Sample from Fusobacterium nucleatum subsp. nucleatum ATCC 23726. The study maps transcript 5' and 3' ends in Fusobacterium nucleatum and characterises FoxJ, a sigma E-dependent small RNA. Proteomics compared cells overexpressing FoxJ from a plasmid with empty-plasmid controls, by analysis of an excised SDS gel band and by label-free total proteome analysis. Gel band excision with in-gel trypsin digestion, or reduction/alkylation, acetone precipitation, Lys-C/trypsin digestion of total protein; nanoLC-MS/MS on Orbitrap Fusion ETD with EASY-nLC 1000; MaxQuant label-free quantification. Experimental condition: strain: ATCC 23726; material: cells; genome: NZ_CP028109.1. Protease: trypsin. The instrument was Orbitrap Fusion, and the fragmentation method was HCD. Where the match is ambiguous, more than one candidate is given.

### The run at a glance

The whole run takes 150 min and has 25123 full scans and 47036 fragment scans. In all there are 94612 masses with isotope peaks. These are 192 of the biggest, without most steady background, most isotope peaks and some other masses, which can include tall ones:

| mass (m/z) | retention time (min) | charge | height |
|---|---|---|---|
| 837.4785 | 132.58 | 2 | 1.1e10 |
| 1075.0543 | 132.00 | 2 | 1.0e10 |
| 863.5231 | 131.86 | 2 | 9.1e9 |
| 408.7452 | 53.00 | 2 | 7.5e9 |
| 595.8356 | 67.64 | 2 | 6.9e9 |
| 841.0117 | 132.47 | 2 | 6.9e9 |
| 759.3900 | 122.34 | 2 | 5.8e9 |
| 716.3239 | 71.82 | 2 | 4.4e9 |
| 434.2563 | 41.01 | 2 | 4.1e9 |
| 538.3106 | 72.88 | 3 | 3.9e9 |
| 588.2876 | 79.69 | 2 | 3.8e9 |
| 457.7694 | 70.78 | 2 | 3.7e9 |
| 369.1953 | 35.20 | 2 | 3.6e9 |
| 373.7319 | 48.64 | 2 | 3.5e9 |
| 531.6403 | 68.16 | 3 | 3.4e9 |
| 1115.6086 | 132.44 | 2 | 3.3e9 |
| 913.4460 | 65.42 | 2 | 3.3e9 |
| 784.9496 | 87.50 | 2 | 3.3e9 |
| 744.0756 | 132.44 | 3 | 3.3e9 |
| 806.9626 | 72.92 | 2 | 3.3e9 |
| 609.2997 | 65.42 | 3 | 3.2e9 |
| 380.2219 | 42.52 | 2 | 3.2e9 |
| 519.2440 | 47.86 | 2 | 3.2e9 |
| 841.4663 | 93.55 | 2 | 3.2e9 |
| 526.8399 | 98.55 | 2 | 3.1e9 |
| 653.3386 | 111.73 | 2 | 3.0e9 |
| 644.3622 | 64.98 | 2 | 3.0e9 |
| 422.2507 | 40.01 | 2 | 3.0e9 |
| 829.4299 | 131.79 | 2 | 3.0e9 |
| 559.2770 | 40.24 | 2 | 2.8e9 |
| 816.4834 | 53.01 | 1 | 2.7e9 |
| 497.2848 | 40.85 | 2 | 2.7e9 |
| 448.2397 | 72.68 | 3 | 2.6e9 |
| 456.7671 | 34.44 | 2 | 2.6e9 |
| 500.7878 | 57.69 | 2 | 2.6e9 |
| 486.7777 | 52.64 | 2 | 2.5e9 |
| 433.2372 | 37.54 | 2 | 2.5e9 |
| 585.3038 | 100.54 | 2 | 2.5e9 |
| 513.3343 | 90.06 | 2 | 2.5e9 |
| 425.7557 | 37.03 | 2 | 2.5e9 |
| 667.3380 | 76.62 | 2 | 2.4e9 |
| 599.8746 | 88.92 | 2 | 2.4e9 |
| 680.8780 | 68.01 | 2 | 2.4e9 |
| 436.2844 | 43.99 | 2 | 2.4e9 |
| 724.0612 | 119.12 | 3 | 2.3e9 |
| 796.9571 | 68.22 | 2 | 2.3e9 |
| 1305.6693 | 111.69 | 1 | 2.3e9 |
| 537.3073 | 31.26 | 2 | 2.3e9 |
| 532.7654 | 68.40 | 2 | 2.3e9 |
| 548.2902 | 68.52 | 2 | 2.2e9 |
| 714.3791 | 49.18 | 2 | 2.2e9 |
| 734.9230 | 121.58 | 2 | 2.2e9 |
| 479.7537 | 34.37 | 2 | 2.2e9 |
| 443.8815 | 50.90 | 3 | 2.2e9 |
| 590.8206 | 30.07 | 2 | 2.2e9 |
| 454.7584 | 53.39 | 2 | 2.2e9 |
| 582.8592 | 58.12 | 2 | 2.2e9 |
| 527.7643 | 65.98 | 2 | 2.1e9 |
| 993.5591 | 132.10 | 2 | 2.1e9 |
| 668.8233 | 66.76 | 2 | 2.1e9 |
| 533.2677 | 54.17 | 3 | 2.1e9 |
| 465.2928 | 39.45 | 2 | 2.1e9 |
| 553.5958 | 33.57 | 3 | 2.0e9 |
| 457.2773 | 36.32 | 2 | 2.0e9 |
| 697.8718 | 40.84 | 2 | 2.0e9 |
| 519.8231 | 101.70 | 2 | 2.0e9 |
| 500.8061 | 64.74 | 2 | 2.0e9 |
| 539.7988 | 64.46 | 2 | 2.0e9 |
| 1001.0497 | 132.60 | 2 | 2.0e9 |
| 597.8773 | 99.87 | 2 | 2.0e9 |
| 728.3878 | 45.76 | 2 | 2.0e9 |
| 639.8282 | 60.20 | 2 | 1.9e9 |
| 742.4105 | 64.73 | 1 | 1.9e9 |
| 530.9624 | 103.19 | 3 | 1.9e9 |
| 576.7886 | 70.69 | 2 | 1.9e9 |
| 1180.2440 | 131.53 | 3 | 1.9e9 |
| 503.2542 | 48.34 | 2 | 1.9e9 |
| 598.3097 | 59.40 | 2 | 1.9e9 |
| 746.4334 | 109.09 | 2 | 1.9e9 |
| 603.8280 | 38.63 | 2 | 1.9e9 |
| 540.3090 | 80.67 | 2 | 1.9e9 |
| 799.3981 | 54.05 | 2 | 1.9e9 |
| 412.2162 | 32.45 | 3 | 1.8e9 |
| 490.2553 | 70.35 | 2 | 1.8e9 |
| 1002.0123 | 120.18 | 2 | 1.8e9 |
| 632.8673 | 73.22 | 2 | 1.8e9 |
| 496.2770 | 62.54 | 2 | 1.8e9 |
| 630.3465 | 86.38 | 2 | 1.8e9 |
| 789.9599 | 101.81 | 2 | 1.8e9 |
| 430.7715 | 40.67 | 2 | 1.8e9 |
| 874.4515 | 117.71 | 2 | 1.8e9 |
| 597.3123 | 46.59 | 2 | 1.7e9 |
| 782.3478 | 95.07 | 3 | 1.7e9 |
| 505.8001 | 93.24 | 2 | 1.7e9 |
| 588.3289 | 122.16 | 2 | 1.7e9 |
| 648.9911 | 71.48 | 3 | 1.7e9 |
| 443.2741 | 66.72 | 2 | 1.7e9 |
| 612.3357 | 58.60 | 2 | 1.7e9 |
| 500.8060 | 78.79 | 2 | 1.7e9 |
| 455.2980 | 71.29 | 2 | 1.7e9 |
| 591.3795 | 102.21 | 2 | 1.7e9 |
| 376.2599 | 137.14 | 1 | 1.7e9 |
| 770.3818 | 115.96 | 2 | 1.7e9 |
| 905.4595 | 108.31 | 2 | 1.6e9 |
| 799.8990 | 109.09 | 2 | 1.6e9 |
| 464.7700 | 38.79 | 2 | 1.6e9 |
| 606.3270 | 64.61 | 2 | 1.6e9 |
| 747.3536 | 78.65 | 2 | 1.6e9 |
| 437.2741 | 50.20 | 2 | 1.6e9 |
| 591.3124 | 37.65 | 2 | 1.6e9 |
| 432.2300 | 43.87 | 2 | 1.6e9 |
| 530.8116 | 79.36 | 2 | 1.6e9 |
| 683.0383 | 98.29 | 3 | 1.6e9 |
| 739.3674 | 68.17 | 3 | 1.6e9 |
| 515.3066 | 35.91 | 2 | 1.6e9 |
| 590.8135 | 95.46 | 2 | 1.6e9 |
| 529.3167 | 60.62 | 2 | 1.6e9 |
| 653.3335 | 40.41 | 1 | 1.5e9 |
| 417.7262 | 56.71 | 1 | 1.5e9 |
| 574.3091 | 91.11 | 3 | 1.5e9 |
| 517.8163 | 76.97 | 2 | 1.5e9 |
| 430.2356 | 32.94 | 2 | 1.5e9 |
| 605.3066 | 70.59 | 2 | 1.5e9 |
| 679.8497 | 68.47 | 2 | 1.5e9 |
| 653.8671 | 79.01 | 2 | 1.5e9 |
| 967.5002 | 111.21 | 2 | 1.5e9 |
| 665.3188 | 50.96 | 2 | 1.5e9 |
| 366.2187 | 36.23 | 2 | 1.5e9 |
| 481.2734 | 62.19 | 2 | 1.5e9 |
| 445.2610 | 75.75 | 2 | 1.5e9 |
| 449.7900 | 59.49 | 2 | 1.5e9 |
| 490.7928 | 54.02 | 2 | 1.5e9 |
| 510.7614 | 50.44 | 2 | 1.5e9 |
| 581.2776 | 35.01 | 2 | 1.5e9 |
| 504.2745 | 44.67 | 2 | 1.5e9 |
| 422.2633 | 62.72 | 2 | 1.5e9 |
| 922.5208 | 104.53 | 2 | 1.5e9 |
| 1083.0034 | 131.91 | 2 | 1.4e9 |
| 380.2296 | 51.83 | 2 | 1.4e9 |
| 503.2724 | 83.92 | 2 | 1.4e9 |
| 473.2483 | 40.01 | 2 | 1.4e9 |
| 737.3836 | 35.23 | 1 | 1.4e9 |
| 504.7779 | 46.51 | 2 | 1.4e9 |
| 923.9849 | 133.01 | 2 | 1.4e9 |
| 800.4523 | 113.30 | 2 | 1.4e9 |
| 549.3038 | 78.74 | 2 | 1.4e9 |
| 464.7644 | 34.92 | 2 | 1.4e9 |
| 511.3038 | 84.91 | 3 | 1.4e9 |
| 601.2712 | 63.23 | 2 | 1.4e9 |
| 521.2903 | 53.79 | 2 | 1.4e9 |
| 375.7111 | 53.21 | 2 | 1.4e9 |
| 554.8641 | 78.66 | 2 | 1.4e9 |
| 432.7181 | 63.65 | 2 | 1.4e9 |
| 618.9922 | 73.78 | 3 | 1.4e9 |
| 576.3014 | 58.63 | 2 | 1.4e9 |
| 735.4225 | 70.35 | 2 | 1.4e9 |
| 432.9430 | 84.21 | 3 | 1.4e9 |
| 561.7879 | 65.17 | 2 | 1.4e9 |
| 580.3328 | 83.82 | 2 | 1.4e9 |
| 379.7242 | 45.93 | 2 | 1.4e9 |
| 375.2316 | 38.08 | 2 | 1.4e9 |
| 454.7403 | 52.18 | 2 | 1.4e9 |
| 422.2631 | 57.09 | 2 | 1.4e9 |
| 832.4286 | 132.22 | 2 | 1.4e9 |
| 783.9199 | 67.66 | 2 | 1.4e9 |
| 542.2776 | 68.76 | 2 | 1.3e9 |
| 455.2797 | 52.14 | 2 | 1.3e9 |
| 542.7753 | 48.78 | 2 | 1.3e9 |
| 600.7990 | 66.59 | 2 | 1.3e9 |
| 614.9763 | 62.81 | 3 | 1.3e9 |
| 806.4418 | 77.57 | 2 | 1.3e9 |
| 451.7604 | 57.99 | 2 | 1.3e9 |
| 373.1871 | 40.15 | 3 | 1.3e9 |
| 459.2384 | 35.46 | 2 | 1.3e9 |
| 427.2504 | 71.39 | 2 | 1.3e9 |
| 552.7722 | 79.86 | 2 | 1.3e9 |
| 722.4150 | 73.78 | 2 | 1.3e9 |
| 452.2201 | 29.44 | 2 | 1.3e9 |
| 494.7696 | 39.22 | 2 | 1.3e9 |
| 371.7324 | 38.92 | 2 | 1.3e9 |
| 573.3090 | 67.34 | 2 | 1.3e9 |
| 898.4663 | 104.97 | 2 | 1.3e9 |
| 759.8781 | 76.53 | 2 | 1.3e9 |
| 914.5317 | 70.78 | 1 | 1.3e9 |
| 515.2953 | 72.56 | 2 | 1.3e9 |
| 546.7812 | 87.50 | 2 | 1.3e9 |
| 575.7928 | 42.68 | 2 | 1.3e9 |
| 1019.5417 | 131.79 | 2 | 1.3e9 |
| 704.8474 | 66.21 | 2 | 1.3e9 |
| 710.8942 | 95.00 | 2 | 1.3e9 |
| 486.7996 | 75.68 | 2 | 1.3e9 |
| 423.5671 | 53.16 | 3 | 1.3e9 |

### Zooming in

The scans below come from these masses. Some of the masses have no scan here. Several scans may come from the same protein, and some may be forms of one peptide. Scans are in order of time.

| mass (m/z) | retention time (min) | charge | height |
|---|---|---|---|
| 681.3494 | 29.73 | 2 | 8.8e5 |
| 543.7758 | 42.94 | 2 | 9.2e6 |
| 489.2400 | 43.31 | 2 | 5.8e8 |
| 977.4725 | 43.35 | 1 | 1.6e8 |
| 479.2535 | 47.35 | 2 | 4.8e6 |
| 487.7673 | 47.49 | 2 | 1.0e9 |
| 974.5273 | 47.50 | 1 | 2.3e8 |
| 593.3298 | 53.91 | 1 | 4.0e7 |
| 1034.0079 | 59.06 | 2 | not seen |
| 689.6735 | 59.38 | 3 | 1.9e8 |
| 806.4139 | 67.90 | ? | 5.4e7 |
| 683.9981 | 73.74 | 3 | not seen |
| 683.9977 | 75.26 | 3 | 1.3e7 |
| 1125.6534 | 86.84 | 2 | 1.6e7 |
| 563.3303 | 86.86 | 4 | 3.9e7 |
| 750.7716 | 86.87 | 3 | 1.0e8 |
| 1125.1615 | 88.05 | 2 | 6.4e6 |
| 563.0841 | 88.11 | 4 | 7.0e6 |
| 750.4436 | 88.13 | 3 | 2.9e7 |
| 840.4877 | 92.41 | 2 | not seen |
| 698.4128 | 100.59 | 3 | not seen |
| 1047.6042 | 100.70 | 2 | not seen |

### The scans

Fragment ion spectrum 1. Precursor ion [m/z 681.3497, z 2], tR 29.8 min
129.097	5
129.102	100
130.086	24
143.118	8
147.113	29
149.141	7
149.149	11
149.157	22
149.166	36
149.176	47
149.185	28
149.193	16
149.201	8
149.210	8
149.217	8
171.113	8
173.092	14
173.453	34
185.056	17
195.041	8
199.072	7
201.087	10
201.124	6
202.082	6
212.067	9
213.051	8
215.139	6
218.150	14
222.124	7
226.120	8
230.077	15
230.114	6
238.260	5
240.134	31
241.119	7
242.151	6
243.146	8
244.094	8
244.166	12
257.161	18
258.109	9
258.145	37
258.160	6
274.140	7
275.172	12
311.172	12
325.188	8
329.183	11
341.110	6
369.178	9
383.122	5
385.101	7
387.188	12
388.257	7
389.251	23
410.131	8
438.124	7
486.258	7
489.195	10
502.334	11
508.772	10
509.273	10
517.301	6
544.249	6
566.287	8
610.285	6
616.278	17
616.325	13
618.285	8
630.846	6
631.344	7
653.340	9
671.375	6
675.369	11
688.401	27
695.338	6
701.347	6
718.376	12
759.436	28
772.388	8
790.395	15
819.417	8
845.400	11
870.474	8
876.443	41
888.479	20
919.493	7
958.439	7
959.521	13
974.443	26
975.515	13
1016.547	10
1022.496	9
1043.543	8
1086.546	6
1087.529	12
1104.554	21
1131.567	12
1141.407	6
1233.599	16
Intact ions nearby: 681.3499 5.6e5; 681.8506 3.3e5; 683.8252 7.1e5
What each peak is:
  147.11 y1
  275.17 y2
  388.26 y3
  517.30 y4
  631.34 y5
  718.38 y6
  819.42 y7
  876.44 y8
  975.52 y9
  1104.55 y10
  1233.60 y11
  258.15 b2
  387.19 b3
  486.26 b4
  845.40 b8
  974.44 b9
  1087.53 b10
  129.10 y1-H2O
  130.09 y1-NH3
  257.16 y2-H2O
  701.35 y6-NH3
  1086.55 y10-H2O
  240.13 b2-H2O
  241.12 b2-NH3
  369.18 b3-H2O
Ranked matches: {"KEEVGTSNEIQK": "confident"}

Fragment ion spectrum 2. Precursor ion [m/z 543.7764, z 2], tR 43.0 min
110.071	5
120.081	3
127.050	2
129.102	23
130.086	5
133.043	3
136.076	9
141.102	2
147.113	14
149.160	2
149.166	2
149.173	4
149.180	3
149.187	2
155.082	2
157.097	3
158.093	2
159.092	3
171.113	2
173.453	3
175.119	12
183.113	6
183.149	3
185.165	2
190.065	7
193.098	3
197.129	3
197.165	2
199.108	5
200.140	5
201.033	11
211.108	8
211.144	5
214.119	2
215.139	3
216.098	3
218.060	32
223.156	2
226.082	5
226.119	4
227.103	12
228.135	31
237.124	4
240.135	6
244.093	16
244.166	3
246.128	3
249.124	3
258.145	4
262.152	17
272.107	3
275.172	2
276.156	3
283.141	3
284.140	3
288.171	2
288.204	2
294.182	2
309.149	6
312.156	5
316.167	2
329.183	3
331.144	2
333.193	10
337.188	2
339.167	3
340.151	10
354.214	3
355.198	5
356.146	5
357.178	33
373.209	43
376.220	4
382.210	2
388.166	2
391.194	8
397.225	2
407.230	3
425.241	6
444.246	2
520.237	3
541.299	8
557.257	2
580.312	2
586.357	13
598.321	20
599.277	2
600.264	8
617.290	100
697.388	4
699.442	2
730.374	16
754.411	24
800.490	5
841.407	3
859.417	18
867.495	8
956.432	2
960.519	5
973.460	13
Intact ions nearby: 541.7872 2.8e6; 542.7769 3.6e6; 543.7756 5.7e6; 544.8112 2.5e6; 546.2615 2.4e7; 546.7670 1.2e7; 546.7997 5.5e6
What each peak is:
  175.12 y1
  262.15 y2
  391.19 y3
  520.24 y4
  617.29 y5
  309.15 y5++
  730.37 y6
  859.42 y7
  973.46 y8
  228.14 b2
  357.18 b3
  158.09 y1-NH3
  599.28 y5-H2O
  600.26 y5-NH3
  841.41 y7-H2O
  956.43 y8-NH3
  211.11 b2-NH3
  339.17 b3-H2O
  340.15 b3-NH3
  200.14 a2
  329.18 a3
  356.15 PEE internal
Ranked matches: {"INEIPEESR": "confident"}

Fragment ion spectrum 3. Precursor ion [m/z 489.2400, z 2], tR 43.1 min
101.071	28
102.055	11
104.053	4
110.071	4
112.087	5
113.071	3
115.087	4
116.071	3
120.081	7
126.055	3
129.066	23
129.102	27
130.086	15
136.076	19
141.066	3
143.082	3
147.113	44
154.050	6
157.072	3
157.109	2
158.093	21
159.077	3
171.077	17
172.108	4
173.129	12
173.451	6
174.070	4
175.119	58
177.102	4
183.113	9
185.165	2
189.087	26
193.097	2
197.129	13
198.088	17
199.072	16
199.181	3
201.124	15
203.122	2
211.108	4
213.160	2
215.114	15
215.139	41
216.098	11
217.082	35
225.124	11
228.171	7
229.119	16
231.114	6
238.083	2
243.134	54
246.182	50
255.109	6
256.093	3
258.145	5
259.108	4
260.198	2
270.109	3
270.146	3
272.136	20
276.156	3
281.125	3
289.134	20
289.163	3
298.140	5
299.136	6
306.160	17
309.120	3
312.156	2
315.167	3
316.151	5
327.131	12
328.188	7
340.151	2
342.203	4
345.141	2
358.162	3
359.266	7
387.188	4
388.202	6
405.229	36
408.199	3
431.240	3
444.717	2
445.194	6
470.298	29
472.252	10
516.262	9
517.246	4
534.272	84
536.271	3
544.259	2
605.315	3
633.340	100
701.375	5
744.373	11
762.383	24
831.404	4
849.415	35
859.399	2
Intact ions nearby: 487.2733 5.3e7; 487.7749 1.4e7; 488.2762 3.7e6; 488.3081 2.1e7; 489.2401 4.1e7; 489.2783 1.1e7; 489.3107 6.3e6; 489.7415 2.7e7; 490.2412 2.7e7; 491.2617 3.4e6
What each peak is:
  175.12 y1
  306.16 y2
  405.23 y3
  534.27 y4
  633.34 y5
  762.38 y6
  849.42 y7
  129.07 b2
  216.10 b3
  345.14 b4
  157.11 y1-H2O
  158.09 y1-NH3
  289.13 y2-NH3
  388.20 y3-NH3
  516.26 y4-H2O
  517.25 y4-NH3
  744.37 y6-H2O
  831.40 y7-H2O
  198.09 b3-H2O
  327.13 b4-H2O
  101.07 a2
  141.07 AS-H2O internal
  159.08 AS internal
  189.09 SE-CO internal
  199.07 SE-H2O internal
  201.12 EV-CO internal
  203.12 VM-CO internal
  211.11 EV-H2O internal
  217.08 SE internal
  229.12 EV internal
  231.11 VM internal
  298.14 SEV-H2O internal
  316.15 SEV internal
  328.19 VEV internal
  340.15 EVE-H2O internal
  358.16 EVE internal
  387.19 ASEV internal
  445.19 SEVE internal
  102.06 imm(E)
  104.05 imm(M)
  112.09 imm(R-NH3)
Ranked matches: {"GASEVEVMR": "confident"}

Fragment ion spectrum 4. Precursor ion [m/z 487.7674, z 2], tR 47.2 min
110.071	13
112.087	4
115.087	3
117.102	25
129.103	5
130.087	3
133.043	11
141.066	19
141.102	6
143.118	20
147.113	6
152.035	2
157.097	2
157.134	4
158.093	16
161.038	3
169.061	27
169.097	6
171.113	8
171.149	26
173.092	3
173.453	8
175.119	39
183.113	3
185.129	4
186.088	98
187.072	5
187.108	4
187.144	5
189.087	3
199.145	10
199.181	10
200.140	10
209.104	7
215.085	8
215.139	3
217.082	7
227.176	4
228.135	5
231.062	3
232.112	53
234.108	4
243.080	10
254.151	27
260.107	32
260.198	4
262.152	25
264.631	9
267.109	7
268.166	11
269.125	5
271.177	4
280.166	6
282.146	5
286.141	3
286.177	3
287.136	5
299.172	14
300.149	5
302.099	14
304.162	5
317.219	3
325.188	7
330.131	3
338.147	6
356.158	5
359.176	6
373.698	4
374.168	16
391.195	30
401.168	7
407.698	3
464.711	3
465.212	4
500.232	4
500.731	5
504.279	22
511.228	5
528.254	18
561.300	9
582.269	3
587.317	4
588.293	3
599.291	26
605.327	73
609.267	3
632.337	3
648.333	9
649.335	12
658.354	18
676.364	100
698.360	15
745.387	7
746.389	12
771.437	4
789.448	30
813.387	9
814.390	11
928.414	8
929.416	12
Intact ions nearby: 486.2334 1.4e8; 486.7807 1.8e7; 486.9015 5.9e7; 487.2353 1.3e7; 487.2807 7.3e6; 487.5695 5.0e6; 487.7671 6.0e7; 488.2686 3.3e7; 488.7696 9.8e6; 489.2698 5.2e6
What each peak is:
  175.12 y1
  304.16 y2
  391.20 y3
  504.28 y4
  605.33 y5
  676.36 y6
  789.45 y7
  186.09 b2
  299.17 b3
  287.14 y2-NH3
  374.17 y3-NH3
  587.32 y5-H2O
  658.35 y6-H2O
  771.44 y7-H2O
  169.06 b2-NH3
  282.15 b3-NH3
  158.09 a2
  271.18 a3
  157.13 IA-CO internal
  173.09 AT internal
  185.13 IA internal
  187.14 TL-CO internal
  189.09 SE-CO internal
  200.14 NI-CO internal
  215.14 TL internal
  217.08 SE internal
  228.14 NI internal
  268.17 IAT-H2O internal
  286.18 IAT internal
  112.09 imm(R-NH3)
Ranked matches: {"ANIATLSER": "confident"}

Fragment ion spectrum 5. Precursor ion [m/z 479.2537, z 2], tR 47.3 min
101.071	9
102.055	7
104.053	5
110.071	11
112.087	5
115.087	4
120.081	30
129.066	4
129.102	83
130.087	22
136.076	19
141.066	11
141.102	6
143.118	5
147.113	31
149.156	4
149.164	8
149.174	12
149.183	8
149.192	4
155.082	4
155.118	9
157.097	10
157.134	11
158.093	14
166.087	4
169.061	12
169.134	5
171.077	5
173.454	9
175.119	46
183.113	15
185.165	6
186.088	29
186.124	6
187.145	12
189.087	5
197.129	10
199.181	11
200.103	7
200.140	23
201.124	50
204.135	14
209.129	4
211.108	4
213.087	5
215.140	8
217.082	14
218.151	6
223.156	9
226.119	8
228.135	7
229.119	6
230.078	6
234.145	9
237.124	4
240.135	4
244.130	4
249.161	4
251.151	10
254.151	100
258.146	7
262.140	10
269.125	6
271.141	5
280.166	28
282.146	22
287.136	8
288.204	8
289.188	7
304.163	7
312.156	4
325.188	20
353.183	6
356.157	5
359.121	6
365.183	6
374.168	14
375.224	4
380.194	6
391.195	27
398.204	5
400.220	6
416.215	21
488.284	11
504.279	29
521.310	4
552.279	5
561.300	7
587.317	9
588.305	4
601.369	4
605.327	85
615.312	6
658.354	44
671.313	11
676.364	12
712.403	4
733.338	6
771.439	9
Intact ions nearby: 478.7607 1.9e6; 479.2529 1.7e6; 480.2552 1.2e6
Against scan 4, this peptide measures about 17.03 Da lighter. Recurring here: scan 4's y1, y2, y3, y4, y5 and y6. Moved by the same mass: scan 4's b2 to 169.06, b3 to 282.15.
What each peak is:
  175.12 y1
  304.16 y2
  391.20 y3
  504.28 y4
  605.33 y5
  676.36 y6
  169.06 b2
  282.15 b3
  353.18 b4
  158.09 y1-NH3
  287.14 y2-NH3
  374.17 y3-NH3
  244.13 y4-NH3++
  587.32 y5-H2O
  588.31 y5-NH3
  658.35 y6-H2O
  771.44 y7-H2O
  141.07 a2
  254.15 a3
  325.19 a4
  102.06 imm(E)
  112.09 imm(R-NH3)
Ranked matches: {"AN[-17.0265]IATLSER": "leaning"}

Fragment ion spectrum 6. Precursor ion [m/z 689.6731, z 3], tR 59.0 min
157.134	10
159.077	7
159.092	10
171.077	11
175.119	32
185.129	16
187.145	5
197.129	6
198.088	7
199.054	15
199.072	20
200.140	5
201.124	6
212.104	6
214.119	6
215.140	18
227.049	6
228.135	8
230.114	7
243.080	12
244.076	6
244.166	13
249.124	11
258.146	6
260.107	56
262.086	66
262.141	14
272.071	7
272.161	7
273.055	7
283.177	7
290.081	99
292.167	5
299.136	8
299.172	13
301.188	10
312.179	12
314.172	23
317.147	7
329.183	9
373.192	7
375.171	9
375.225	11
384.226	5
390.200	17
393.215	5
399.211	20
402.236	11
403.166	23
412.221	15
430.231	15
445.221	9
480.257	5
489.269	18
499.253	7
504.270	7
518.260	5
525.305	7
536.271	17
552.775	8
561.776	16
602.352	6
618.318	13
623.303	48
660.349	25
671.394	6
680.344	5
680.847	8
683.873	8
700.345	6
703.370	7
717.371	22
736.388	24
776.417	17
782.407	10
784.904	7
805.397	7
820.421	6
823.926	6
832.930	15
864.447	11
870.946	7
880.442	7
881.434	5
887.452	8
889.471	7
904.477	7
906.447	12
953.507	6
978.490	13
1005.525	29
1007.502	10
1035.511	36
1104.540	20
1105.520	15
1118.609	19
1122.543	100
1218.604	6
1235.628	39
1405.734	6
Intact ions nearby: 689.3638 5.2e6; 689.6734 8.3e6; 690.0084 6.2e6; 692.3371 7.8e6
What each peak is:
  175.12 y1
  312.18 y2
  399.21 y3
  536.27 y4
  623.30 y5
  736.39 y6
  864.45 y7
  978.49 y8
  1035.51 y9
  518.26 y9++
  1122.54 y10
  561.78 y10++
  1235.63 y11
  618.32 y11++
  1405.73 y13
  703.37 y13++
  782.41 y15++
  832.93 y16++
  889.47 y17++
  290.08 b2
  403.17 b3
  1104.54 y10-H2O
  1105.52 y10-NH3
  552.78 y10-H2O++
  1218.60 y11-NH3
  823.93 y16-H2O++
  272.07 b2-H2O
  262.09 a2
  375.17 a3
  159.08 TG internal
  187.15 IT-CO internal
  197.13 IT-H2O internal
  201.12 IS internal
  215.14 IT internal
  258.15 ISG internal
  272.16 ITG internal
  317.15 TGTG internal
  329.18 QIS internal
Ranked matches: {"C[+57.0215]EITGTGLISGNQISHSHR": "confident"}
Likely interfering peptide: MQITQSSIVNEK [z=2] - b2 260.11, b3 373.19, y3 390.20, y4 489.27, y5 602.35, y7 776.42, y8 904.48, y9 1005.53, y10 1118.61

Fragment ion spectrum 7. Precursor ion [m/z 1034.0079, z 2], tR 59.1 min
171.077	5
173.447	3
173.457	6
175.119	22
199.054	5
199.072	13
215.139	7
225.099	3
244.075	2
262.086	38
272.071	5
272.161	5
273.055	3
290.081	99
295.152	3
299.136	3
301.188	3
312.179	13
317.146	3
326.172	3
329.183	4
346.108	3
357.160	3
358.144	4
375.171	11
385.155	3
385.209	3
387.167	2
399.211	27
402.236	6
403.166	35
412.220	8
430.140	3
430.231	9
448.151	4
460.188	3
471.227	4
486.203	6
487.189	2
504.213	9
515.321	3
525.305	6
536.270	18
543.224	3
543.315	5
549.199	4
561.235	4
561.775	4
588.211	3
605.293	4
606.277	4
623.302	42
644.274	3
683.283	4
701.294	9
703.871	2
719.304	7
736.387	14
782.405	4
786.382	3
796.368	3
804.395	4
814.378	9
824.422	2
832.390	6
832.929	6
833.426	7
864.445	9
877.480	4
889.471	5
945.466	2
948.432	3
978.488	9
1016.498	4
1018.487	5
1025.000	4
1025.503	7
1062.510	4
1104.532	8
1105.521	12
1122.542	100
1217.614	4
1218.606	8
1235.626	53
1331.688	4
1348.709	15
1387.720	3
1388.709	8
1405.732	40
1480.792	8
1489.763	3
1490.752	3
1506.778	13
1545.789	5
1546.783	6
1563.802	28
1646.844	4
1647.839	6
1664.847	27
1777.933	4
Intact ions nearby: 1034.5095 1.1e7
The same neutral mass as scan 6, at another charge and at about the same time. Recurring here: that scan's y8, y10, y10++, y11, y13, y15++, y16++ and y17++.
What each peak is:
  175.12 y1
  312.18 y2
  399.21 y3
  536.27 y4
  623.30 y5
  736.39 y6
  864.45 y7
  978.49 y8
  1122.54 y10
  561.78 y10++
  1235.63 y11
  1348.71 y12
  1405.73 y13
  1506.78 y14
  1563.80 y15
  782.41 y15++
  1664.85 y16
  832.93 y16++
  1777.93 y17
  889.47 y17++
  290.08 b2
  403.17 b3
  504.21 b4
  561.24 b5
  719.30 b7
  832.39 b8
  945.47 b9
  295.15 y2-NH3
  605.29 y5-H2O
  606.28 y5-NH3
  1018.49 y9-NH3
  1104.53 y10-H2O
  1105.52 y10-NH3
  1217.61 y11-H2O
  1218.61 y11-NH3
  1331.69 y12-NH3
  1387.72 y13-H2O
  1388.71 y13-NH3
  1489.76 y14-NH3
  1545.79 y15-H2O
  1546.78 y15-NH3
  1646.84 y16-H2O
  824.42 y16-NH3++
  272.07 b2-H2O
  385.16 b3-H2O
  486.20 b4-H2O
  543.22 b5-H2O
  644.27 b6-H2O
  701.29 b7-H2O
  814.38 b8-H2O
  262.09 a2
  375.17 a3
  804.40 a8
  1025.00 precursor-H2O++
  1025.50 precursor-NH3++
  215.14 IT internal
  225.10 SH internal
  272.16 ITG internal
  317.15 TGTG internal
  329.18 QIS internal
  833.43 y16++ isotope
  1647.84 y16-H2O isotope
Ranked matches: {"C[+57.0215]EITGTGLISGNQISHSHR": "confident"}

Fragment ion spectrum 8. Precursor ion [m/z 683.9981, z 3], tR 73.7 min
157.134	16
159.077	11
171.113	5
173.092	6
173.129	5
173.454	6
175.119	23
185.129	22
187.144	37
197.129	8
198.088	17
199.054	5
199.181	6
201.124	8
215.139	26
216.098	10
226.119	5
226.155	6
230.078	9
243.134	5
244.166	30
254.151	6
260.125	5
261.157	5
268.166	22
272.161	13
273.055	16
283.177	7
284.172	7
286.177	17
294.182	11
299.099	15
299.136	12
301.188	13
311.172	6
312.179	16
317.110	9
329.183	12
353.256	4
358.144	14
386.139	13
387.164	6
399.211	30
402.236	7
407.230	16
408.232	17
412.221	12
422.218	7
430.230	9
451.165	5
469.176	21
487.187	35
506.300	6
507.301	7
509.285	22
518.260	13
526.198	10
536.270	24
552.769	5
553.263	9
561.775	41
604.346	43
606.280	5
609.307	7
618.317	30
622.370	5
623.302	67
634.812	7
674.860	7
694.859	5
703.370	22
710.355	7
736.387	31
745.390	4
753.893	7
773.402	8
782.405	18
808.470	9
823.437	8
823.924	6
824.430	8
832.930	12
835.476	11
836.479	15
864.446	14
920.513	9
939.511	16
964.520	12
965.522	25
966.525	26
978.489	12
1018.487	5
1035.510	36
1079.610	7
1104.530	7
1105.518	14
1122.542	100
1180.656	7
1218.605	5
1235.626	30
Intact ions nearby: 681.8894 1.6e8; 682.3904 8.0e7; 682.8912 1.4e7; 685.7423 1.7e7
Compared with scan 6, the neutral mass is about 17.02 Da lighter. Shared peaks include that scan's y9++, y10, y10++, y11, y11++, y13++, y15++ and y16++. Shifted by that mass: that scan's b2 to 273.06, b3 to 386.14.
What each peak is:
  175.12 y1
  312.18 y2
  399.21 y3
  536.27 y4
  623.30 y5
  736.39 y6
  864.45 y7
  978.49 y8
  1035.51 y9
  518.26 y9++
  1122.54 y10
  561.78 y10++
  1235.63 y11
  618.32 y11++
  674.86 y12++
  703.37 y13++
  753.89 y14++
  782.41 y15++
  832.93 y16++
  273.06 b2
  386.14 b3
  487.19 b4
  260.13 y4-NH3++
  606.28 y5-NH3
  1018.49 y9-NH3
  1104.53 y10-H2O
  1105.52 y10-NH3
  552.77 y10-H2O++
  553.26 y10-NH3++
  1218.61 y11-NH3
  609.31 y11-H2O++
  694.86 y13-NH3++
  773.40 y15-H2O++
  823.92 y16-H2O++
  469.18 b4-H2O
  526.20 b5-H2O
  358.14 a3
  159.08 TG internal
  171.11 GL internal
  173.13 IS-CO internal
  187.14 IT-CO internal
  197.13 IT-H2O internal
  198.09 GTG-H2O internal
  201.12 IS internal
  215.14 IT internal
  216.10 GTG internal
  243.13 EI internal
  254.15 ITG-H2O internal
  272.16 ITG internal
  311.17 QIS-H2O internal
  329.18 QIS internal
  387.16 SGNQ internal
  824.43 y16-H2O++ isotope
Ranked matches: {"C[+39.9949]EITGTGLISGNQISHSHR": "leaning"}

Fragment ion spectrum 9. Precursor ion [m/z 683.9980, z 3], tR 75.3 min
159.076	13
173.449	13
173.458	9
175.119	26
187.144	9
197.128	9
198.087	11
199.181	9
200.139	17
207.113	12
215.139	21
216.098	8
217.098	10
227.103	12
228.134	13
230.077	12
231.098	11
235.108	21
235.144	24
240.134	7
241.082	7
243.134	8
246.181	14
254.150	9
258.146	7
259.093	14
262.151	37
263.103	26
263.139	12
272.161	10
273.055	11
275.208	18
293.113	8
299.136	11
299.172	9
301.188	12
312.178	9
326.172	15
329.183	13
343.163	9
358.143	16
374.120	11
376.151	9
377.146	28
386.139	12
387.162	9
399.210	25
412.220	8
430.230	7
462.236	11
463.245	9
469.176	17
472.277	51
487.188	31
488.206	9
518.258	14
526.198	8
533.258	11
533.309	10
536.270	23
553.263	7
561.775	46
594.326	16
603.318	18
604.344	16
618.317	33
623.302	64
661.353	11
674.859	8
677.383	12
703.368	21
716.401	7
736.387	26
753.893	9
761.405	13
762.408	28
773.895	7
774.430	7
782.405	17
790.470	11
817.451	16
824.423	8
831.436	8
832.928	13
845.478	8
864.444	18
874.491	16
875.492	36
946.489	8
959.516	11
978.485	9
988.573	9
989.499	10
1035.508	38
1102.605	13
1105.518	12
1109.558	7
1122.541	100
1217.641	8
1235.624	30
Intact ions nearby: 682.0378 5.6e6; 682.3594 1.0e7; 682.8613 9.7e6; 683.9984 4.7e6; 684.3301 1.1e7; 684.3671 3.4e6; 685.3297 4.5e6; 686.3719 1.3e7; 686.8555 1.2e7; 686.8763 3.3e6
Against scan 6, the neutral mass is about 17.03 Da lighter. The peaks in common include scan 6's y9++, y10, y10++, y11, y11++, y13++, y15++ and y16++. Moved by the same mass: that scan's b2 to 273.06, b3 to 386.14.
What each peak is:
  175.12 y1
  312.18 y2
  399.21 y3
  536.27 y4
  623.30 y5
  736.39 y6
  864.44 y7
  978.49 y8
  1035.51 y9
  518.26 y9++
  1122.54 y10
  561.78 y10++
  1235.62 y11
  618.32 y11++
  674.86 y12++
  703.37 y13++
  753.89 y14++
  782.41 y15++
  832.93 y16++
  273.06 b2
  386.14 b3
  487.19 b4
  1105.52 y10-NH3
  553.26 y10-NH3++
  773.90 y15-NH3++
  469.18 b4-H2O
  526.20 b5-H2O
  358.14 a3
  159.08 TG internal
  187.14 IT-CO internal
  197.13 IT-H2O internal
  198.09 GTG-H2O internal
  215.14 IT internal
  216.10 GTG internal
  240.13 ISG-H2O internal
  243.13 EI internal
  254.15 ITG-H2O internal
  258.15 ISG internal
  272.16 ITG internal
  329.18 QIS internal
  387.16 SGNQ internal
Ranked matches: {"C[+39.9949]EITGTGLISGNQISHSHR": "leaning"}

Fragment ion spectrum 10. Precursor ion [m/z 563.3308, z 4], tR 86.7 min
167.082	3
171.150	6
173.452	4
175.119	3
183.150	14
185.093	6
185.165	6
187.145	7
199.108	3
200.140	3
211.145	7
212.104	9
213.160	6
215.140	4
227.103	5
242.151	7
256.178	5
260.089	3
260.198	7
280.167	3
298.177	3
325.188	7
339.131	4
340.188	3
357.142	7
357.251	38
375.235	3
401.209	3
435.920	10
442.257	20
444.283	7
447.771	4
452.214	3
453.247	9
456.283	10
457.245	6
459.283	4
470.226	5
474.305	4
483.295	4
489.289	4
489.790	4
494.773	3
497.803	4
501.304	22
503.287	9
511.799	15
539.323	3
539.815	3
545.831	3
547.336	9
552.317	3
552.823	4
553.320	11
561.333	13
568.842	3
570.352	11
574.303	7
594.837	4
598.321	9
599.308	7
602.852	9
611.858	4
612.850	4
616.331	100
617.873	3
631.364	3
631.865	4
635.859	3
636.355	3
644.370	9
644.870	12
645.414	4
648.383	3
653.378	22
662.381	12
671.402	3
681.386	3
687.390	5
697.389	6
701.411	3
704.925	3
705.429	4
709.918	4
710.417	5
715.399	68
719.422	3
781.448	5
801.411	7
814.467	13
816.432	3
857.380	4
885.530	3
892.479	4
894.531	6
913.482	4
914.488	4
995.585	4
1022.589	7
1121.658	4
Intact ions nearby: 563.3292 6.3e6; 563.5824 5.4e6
What each peak is:
  260.20 y2
  357.25 y3
  444.28 y4
  501.30 y5
  616.33 y6
  715.40 y7
  814.47 y8
  256.18 b2
  442.26 b3
  570.35 b4
  781.45 b6
  894.53 b7
  447.77 b7++
  1022.59 b8
  511.80 b8++
  1121.66 b9
  561.33 b9++
  611.86 b10++
  662.38 b11++
  483.30 y5-H2O
  242.15 y5-H2O++
  598.32 y6-H2O
  599.31 y6-NH3
  697.39 y7-H2O
  553.32 b4-NH3
  503.29 b8-NH3++
  552.82 b9-NH3++
  602.85 b10-H2O++
  653.38 b11-H2O++
  709.92 b12-H2O++
  710.42 b12-NH3++
  167.08 SP-H2O internal
  183.15 PI-CO internal
  185.09 SP internal
  185.17 LV-CO internal
  187.15 TL-CO internal
  211.15 PI internal
  212.10 PN internal
  213.16 LV internal
  215.14 TL internal
  260.09 N[+0.9840]GS internal
  280.17 SPI-H2O internal
  298.18 SPI internal
  325.19 PNL internal
  357.14 N[+0.9840]GSP internal
  453.25 PNLQ internal
  552.32 PNLQV internal
Ranked matches: {"RVWKPNLQVTTLVVN[+0.9840]GSPIK": "confident"}

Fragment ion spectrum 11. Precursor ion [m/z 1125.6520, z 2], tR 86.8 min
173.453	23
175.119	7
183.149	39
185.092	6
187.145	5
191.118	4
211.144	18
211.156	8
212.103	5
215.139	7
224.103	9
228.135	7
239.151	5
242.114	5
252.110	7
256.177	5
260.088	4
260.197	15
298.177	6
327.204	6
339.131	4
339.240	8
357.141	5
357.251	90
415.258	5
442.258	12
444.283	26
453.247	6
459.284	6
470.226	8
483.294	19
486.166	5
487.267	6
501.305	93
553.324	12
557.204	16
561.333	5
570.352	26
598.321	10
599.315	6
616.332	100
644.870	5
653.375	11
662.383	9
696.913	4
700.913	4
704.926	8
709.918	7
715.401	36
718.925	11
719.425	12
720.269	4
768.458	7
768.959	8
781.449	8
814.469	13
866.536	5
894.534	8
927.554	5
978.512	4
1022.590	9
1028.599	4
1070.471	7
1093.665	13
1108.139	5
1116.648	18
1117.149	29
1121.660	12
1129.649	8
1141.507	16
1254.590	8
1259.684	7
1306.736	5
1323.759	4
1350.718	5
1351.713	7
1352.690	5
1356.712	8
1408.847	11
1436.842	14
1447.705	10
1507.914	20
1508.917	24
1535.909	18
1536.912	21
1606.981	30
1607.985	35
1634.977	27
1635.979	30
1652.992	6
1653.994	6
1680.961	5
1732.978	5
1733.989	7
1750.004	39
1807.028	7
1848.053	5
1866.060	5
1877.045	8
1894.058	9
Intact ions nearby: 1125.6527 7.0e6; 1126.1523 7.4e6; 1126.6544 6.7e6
Same neutral mass as scan 10, at another charge and at about the same time. Shared peaks include that scan's b11++, y2, y3, y4, y5, y6, y7 and y8.
What each peak is:
  260.20 y2
  357.25 y3
  444.28 y4
  501.31 y5
  616.33 y6
  715.40 y7
  814.47 y8
  927.55 y9
  1028.60 y10
  1129.65 y11
  1680.96 y16
  256.18 b2
  442.26 b3
  570.35 b4
  781.45 b6
  894.53 b7
  1022.59 b8
  1121.66 b9
  1323.76 b11
  662.38 b11++
  1436.84 b12
  718.93 b12++
  1535.91 b13
  768.46 b13++
  1634.98 b14
  1750.00 b15
  1807.03 b16
  1894.06 b17
  339.24 y3-H2O
  483.29 y5-H2O
  598.32 y6-H2O
  239.15 b2-NH3
  553.32 b4-NH3
  1306.74 b11-NH3
  653.38 b11-H2O++
  709.92 b12-H2O++
  1732.98 b15-NH3
  1877.05 b17-NH3
  866.54 a7
  1093.67 a9
  1408.85 a12
  1507.91 a13
  1606.98 a14
  1866.06 a17
  1116.65 precursor-H2O++
  1117.15 precursor-NH3++
  183.15 PI-CO internal
  185.09 SP internal
  187.15 TL-CO internal
  211.14 PI internal
  212.10 PN internal
  215.14 TL internal
  224.10 GSP-H2O internal
  228.14 NL internal
  242.11 GSP internal
  260.09 N[+0.9840]GS internal
  298.18 SPI internal
  357.14 N[+0.9840]GSP internal
  415.26 VTTL internal
  453.25 PNLQ internal
  719.43 b12++ isotope
  768.96 b13++ isotope
  1508.92 a13 isotope
  1536.91 b13 isotope
  1607.99 a14 isotope
  1635.98 b14 isotope
  1733.99 b15-NH3 isotope
Ranked matches: {"RVWKPNLQVTTLVVN[+0.9840]GSPIK": "confident"}

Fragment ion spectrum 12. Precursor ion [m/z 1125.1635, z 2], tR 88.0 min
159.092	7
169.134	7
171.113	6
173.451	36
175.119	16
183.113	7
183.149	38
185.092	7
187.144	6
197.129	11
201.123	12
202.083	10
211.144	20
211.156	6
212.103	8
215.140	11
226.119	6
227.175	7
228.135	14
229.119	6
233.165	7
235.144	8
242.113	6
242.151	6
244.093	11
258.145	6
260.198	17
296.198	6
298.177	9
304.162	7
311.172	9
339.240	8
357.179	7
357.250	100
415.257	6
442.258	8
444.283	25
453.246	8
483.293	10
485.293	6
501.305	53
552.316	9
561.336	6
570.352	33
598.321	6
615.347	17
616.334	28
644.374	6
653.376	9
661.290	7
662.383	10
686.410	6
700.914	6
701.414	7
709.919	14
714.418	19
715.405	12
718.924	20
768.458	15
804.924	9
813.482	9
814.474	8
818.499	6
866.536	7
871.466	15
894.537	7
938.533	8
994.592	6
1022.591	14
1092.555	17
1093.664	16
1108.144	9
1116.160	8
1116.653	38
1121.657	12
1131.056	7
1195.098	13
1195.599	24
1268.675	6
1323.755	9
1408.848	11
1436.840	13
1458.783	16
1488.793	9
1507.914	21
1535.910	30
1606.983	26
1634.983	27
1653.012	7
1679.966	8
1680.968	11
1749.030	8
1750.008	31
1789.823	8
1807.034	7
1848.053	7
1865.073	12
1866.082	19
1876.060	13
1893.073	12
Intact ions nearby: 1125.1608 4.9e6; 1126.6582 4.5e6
Relative to scan 11, this peptide measures about 0.98 Da lighter. The peaks in common include that scan's b12++, b13, b13++, b14, y2, y3, y4 and y5. Moved by the same mass: that scan's b15 to 1749.03, b17 to 1893.07, y6 to 615.35, y7 to 714.42, y8 to 813.48.
What each peak is:
  260.20 y2
  357.25 y3
  444.28 y4
  501.31 y5
  615.35 y6
  714.42 y7
  813.48 y8
  1679.97 y16
  442.26 b3
  570.35 b4
  894.54 b7
  1022.59 b8
  1121.66 b9
  1323.76 b11
  662.38 b11++
  1436.84 b12
  718.92 b12++
  1535.91 b13
  768.46 b13++
  1634.98 b14
  1749.03 b15
  1893.07 b17
  339.24 y3-H2O
  483.29 y5-H2O
  598.32 y6-NH3
  653.38 b11-H2O++
  709.92 b12-H2O++
  1876.06 b17-NH3
  938.53 b17-NH3++
  866.54 a7
  994.59 a8
  1093.66 a9
  1408.85 a12
  1507.91 a13
  1606.98 a14
  1865.07 a17
  1116.16 precursor-H2O++
  1116.65 precursor-NH3++
  183.11 VT-H2O internal
  183.15 PI-CO internal
  185.09 SP internal
  187.14 TL-CO internal
  197.13 TL-H2O internal
  201.12 VT internal
  211.14 PI internal
  212.10 PN internal
  215.14 TL internal
  228.14 NL internal
  242.11 GSP internal
  242.15 LQ internal
  298.18 SPI internal
  415.26 VTTL internal
  453.25 PNLQ internal
  552.32 PNLQV internal
  159.09 imm(W)
  1680.97 y16 isotope
  1866.08 a17 isotope
Ranked matches: {"RVWKPNLQVTTLVVNGSPIK": "confident"}

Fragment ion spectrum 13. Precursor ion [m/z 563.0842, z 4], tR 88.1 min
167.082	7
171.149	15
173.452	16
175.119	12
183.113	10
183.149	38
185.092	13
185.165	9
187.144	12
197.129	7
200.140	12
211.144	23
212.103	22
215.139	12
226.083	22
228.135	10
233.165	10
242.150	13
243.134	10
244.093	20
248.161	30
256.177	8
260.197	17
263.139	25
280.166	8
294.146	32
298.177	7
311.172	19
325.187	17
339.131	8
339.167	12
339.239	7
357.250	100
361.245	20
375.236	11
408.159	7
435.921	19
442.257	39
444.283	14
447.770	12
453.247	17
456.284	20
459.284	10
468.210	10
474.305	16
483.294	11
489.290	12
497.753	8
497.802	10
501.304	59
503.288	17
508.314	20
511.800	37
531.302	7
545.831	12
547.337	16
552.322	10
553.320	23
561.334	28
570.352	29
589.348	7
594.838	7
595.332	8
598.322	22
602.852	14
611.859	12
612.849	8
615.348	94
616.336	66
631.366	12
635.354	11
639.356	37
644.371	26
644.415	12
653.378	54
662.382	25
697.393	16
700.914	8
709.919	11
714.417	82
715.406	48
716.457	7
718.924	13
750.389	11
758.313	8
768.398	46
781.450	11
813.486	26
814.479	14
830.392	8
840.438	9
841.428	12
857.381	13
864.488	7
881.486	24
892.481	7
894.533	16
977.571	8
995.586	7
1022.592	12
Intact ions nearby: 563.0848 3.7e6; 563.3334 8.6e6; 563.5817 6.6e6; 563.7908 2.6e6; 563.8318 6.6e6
Same neutral mass as scan 12, in a different charge state and at about the same time. The peaks in common include that scan's b12++, y2, y3, y4, y5, y6, y7 and y8.
What each peak is:
  260.20 y2
  357.25 y3
  444.28 y4
  501.30 y5
  615.35 y6
  714.42 y7
  813.49 y8
  256.18 b2
  442.26 b3
  570.35 b4
  781.45 b6
  894.53 b7
  447.77 b7++
  1022.59 b8
  511.80 b8++
  561.33 b9++
  611.86 b10++
  662.38 b11++
  718.92 b12++
  339.24 y3-H2O
  483.29 y5-H2O
  242.15 y5-H2O++
  598.32 y6-NH3
  697.39 y7-NH3
  503.29 b8-NH3++
  602.85 b10-H2O++
  653.38 b11-H2O++
  709.92 b12-H2O++
  167.08 SP-H2O internal
  183.15 PI-CO internal
  185.09 SP internal
  187.14 TL-CO internal
  197.13 TL-H2O internal
  200.14 NL-CO internal
  211.14 PI internal
  212.10 PN internal
  215.14 TL internal
  228.14 NL internal
  280.17 SPI-H2O internal
  298.18 SPI internal
  325.19 PNL internal
  453.25 PNLQ internal
Ranked matches: {"RVWKPNLQVTTLVVNGSPIK": "confident"}

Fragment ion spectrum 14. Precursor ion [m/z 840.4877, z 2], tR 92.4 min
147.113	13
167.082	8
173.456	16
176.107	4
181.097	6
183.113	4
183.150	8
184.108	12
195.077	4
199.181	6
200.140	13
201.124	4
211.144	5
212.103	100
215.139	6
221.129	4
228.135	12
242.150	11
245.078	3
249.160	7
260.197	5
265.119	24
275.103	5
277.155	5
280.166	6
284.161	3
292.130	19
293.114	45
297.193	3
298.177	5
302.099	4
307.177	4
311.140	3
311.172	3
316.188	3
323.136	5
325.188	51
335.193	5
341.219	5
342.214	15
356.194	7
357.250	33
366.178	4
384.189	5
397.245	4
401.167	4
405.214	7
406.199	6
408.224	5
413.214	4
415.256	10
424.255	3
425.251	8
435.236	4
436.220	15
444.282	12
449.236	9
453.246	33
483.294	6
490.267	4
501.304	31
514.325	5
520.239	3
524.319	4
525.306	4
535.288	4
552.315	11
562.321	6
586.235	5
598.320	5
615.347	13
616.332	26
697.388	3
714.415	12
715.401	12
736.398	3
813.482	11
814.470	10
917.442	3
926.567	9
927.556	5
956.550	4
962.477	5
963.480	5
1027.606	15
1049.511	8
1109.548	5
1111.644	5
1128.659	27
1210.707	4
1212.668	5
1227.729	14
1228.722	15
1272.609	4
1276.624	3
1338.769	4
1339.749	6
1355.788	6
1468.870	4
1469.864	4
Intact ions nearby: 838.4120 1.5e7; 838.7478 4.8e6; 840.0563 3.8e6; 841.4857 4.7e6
Against scan 13, the neutral mass is about 569.35 Da lighter. Recurring here: scan 13's y2, y3, y4, y5, y6, y7 and y8. Moved by the same mass: scan 13's b6 to 212.10 (b2 here), b7 to 325.19 (b3 here), b8 to 453.25 (b4 here).
What each peak is:
  147.11 y1
  260.20 y2
  357.25 y3
  444.28 y4
  501.30 y5
  615.35 y6
  714.42 y7
  813.48 y8
  926.57 y9
  1128.66 y11
  1227.73 y12
  1355.79 y13
  1468.87 y14
  212.10 b2
  325.19 b3
  453.25 b4
  552.32 b5
  483.29 y5-H2O
  598.32 y6-NH3
  697.39 y7-NH3
  1111.64 y11-NH3
  1210.71 y12-NH3
  1338.77 y13-NH3
  195.08 b2-NH3
  307.18 b3-H2O
  435.24 b4-H2O
  436.22 b4-NH3
  535.29 b5-NH3
  736.40 b7-H2O
  184.11 a2
  297.19 a3
  425.25 a4
  524.32 a5
  183.11 VT-H2O internal
  183.15 PI-CO internal
  200.14 NL-CO internal
  201.12 VT internal
  211.14 PI internal
  215.14 TL internal
  228.14 NL internal
  242.15 LQ internal
  280.17 SPI-H2O internal
  298.18 SPI internal
  316.19 TTL internal
  341.22 LQV internal
  356.19 NLQ internal
  415.26 VTTL internal
  1228.72 y12 isotope
  1469.86 y14 isotope
Ranked matches: {"PNLQVTTLVVNGSPIK": "fairly confident"}

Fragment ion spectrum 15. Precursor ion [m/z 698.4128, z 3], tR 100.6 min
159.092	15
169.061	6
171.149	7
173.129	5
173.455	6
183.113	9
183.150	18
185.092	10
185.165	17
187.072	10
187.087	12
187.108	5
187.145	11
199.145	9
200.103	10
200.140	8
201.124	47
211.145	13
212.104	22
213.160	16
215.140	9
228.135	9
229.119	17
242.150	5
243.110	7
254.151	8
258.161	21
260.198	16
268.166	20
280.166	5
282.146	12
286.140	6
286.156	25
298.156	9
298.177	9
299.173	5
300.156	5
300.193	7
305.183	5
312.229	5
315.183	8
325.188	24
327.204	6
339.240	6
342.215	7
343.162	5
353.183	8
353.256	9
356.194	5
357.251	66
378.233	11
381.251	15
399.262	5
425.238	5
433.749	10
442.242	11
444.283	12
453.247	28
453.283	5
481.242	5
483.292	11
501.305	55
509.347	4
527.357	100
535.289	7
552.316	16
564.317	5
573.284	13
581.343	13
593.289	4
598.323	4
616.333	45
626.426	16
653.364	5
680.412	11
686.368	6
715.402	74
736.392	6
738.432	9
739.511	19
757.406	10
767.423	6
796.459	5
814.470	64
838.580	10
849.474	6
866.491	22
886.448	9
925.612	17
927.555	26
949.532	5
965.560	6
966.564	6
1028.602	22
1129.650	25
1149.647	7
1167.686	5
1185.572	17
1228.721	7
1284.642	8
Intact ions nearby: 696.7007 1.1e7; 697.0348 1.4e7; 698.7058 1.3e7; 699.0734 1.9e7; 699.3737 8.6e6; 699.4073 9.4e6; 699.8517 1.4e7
Relative to scan 13, this peptide measures about 156.09 Da lighter. The peaks in common include scan 13's y2, y3, y4 and y5. Moved by the same mass, divided by the ion's charge: that scan's b7 to 738.43 (b6 here), b8 to 866.49 (b7 here), b8++ to 433.75 (b7++ here).
What each peak is:
  260.20 y2
  357.25 y3
  444.28 y4
  501.31 y5
  286.16 b2
  738.43 b6
  866.49 b7
  433.75 b7++
  965.56 b8
  339.24 y3-H2O
  242.15 y5-H2O++
  598.32 y6-NH3
  299.17 y6-H2O++
  796.46 y8-NH3
  425.24 b7-NH3++
  1149.65 b10-H2O
  258.16 a2
  280.17 SPI-H2O internal
  298.18 SPI internal
  312.23 LVV internal
  325.19 PNL internal
  356.19 NLQ internal
  453.25 PNLQ internal
  453.28 KPNL internal
  552.32 PNLQV internal
  653.36 PNLQVT internal
  159.09 imm(W)
  966.56 b8 isotope
Ranked matches: {"VWKPNLQVTTLVVNGSPIK": "fairly confident"}

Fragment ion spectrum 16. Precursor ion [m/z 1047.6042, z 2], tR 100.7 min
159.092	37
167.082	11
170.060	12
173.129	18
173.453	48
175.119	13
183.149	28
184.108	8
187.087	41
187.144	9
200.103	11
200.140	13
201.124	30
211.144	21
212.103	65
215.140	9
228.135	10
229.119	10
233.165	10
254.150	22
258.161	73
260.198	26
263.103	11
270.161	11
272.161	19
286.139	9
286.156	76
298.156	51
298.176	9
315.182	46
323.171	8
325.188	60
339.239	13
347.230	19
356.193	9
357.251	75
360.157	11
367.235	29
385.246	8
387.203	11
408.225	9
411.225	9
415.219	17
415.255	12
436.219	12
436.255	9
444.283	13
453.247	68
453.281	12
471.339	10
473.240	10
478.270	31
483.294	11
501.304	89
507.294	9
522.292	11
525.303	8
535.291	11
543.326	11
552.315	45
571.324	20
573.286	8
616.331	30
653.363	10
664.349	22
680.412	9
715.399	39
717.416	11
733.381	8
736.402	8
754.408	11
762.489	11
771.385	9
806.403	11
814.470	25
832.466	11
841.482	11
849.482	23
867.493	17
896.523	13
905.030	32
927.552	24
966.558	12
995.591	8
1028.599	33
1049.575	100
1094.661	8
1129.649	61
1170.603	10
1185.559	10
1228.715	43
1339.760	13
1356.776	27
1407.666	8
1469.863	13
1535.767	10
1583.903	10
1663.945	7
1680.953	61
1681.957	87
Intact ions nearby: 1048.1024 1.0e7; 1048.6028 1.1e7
Compared with scan 15, the neutral mass is about 0.98 Da heavier. Recurring here: that scan's b2, y2, y3, y4 and y5.
What each peak is:
  260.20 y2
  357.25 y3
  444.28 y4
  501.30 y5
  616.33 y6
  715.40 y7
  814.47 y8
  927.55 y9
  1028.60 y10
  1129.65 y11
  1228.72 y12
  1356.78 y13
  1469.86 y14
  1583.90 y15
  1680.95 y16
  905.03 y17++
  286.16 b2
  339.24 y3-H2O
  483.29 y5-H2O
  1339.76 y13-NH3
  832.47 y16-NH3++
  896.52 y17-NH3++
  1049.58 b9-NH3
  258.16 a2
  173.13 VT-CO internal
  183.15 PI-CO internal
  184.11 PN-CO internal
  187.14 TL-CO internal
  200.14 NL-CO internal
  201.12 VT internal
  211.14 PI internal
  212.10 PN internal
  215.14 TL internal
  228.14 NL internal
  298.18 SPI internal
  315.18 WK internal
  325.19 PNL internal
  356.19 NLQ internal
  415.26 VTTL internal
  453.25 PNLQ internal
  453.28 KPNL internal
  552.32 PNLQV internal
  653.36 PNLQVT internal
  159.09 imm(W)
  1681.96 y16 isotope
Ranked matches: {"VWKPNLQVTTLVVN[+0.9840]GSPIK": "confident"}

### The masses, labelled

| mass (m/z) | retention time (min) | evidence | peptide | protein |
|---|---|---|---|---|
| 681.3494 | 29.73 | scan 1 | KEEVGTSNEIQK | troA |
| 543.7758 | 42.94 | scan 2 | INEIPEESR | troA |
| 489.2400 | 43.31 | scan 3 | GASEVEVMR | rpmB |
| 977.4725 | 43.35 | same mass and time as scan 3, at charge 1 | GASEVEVMR | rpmB |
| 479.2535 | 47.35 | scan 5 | AN[-17.0265]IATLSER (uncertain) | rpmB, if the peptide is right |
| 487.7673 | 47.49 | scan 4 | ANIATLSER | rpmB |
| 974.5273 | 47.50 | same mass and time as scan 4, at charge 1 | ANIATLSER | rpmB |
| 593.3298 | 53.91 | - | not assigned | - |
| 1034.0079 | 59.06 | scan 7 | C[+57.0215]EITGTGLISGNQISHSHR | rpmB |
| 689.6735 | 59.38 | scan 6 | C[+57.0215]EITGTGLISGNQISHSHR | rpmB |
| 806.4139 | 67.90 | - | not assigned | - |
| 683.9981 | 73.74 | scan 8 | C[+39.9949]EITGTGLISGNQISHSHR (uncertain) | rpmB, if the peptide is right |
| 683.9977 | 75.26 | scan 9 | C[+39.9949]EITGTGLISGNQISHSHR (uncertain) | rpmB, if the peptide is right |
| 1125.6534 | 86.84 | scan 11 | RVWKPNLQVTTLVVN[+0.9840]GSPIK | rpmB |
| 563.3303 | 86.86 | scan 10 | RVWKPNLQVTTLVVN[+0.9840]GSPIK | rpmB |
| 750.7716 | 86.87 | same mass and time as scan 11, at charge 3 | RVWKPNLQVTTLVVN[+0.9840]GSPIK | rpmB |
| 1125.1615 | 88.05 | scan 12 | RVWKPNLQVTTLVVNGSPIK | rpmB |
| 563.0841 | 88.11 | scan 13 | RVWKPNLQVTTLVVNGSPIK | rpmB |
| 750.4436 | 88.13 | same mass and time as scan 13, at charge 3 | RVWKPNLQVTTLVVNGSPIK | rpmB |
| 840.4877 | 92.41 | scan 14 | PNLQVTTLVVNGSPIK | rpmB |
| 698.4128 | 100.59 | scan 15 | VWKPNLQVTTLVVNGSPIK | rpmB |
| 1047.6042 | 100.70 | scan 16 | VWKPNLQVTTLVVN[+0.9840]GSPIK | rpmB |

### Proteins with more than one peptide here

- Scans 1 and 2: 2 peptides of ABC transporter, substrate-binding protein (troA, D5RAS6). These scans cover residues 28-39 and 190-198 of its 312 residues.
- Scans 3, 4, 6, 7, 10, 11, 12, 13, 14, 15 and 16: 6 peptides of Large ribosomal subunit protein bL28 (rpmB, Q8RDR9). These scans cover residues 4-22, 26-45, 58-66 and 70-78 of its 85 residues. Scans 5, 8 and 9 may belong here too.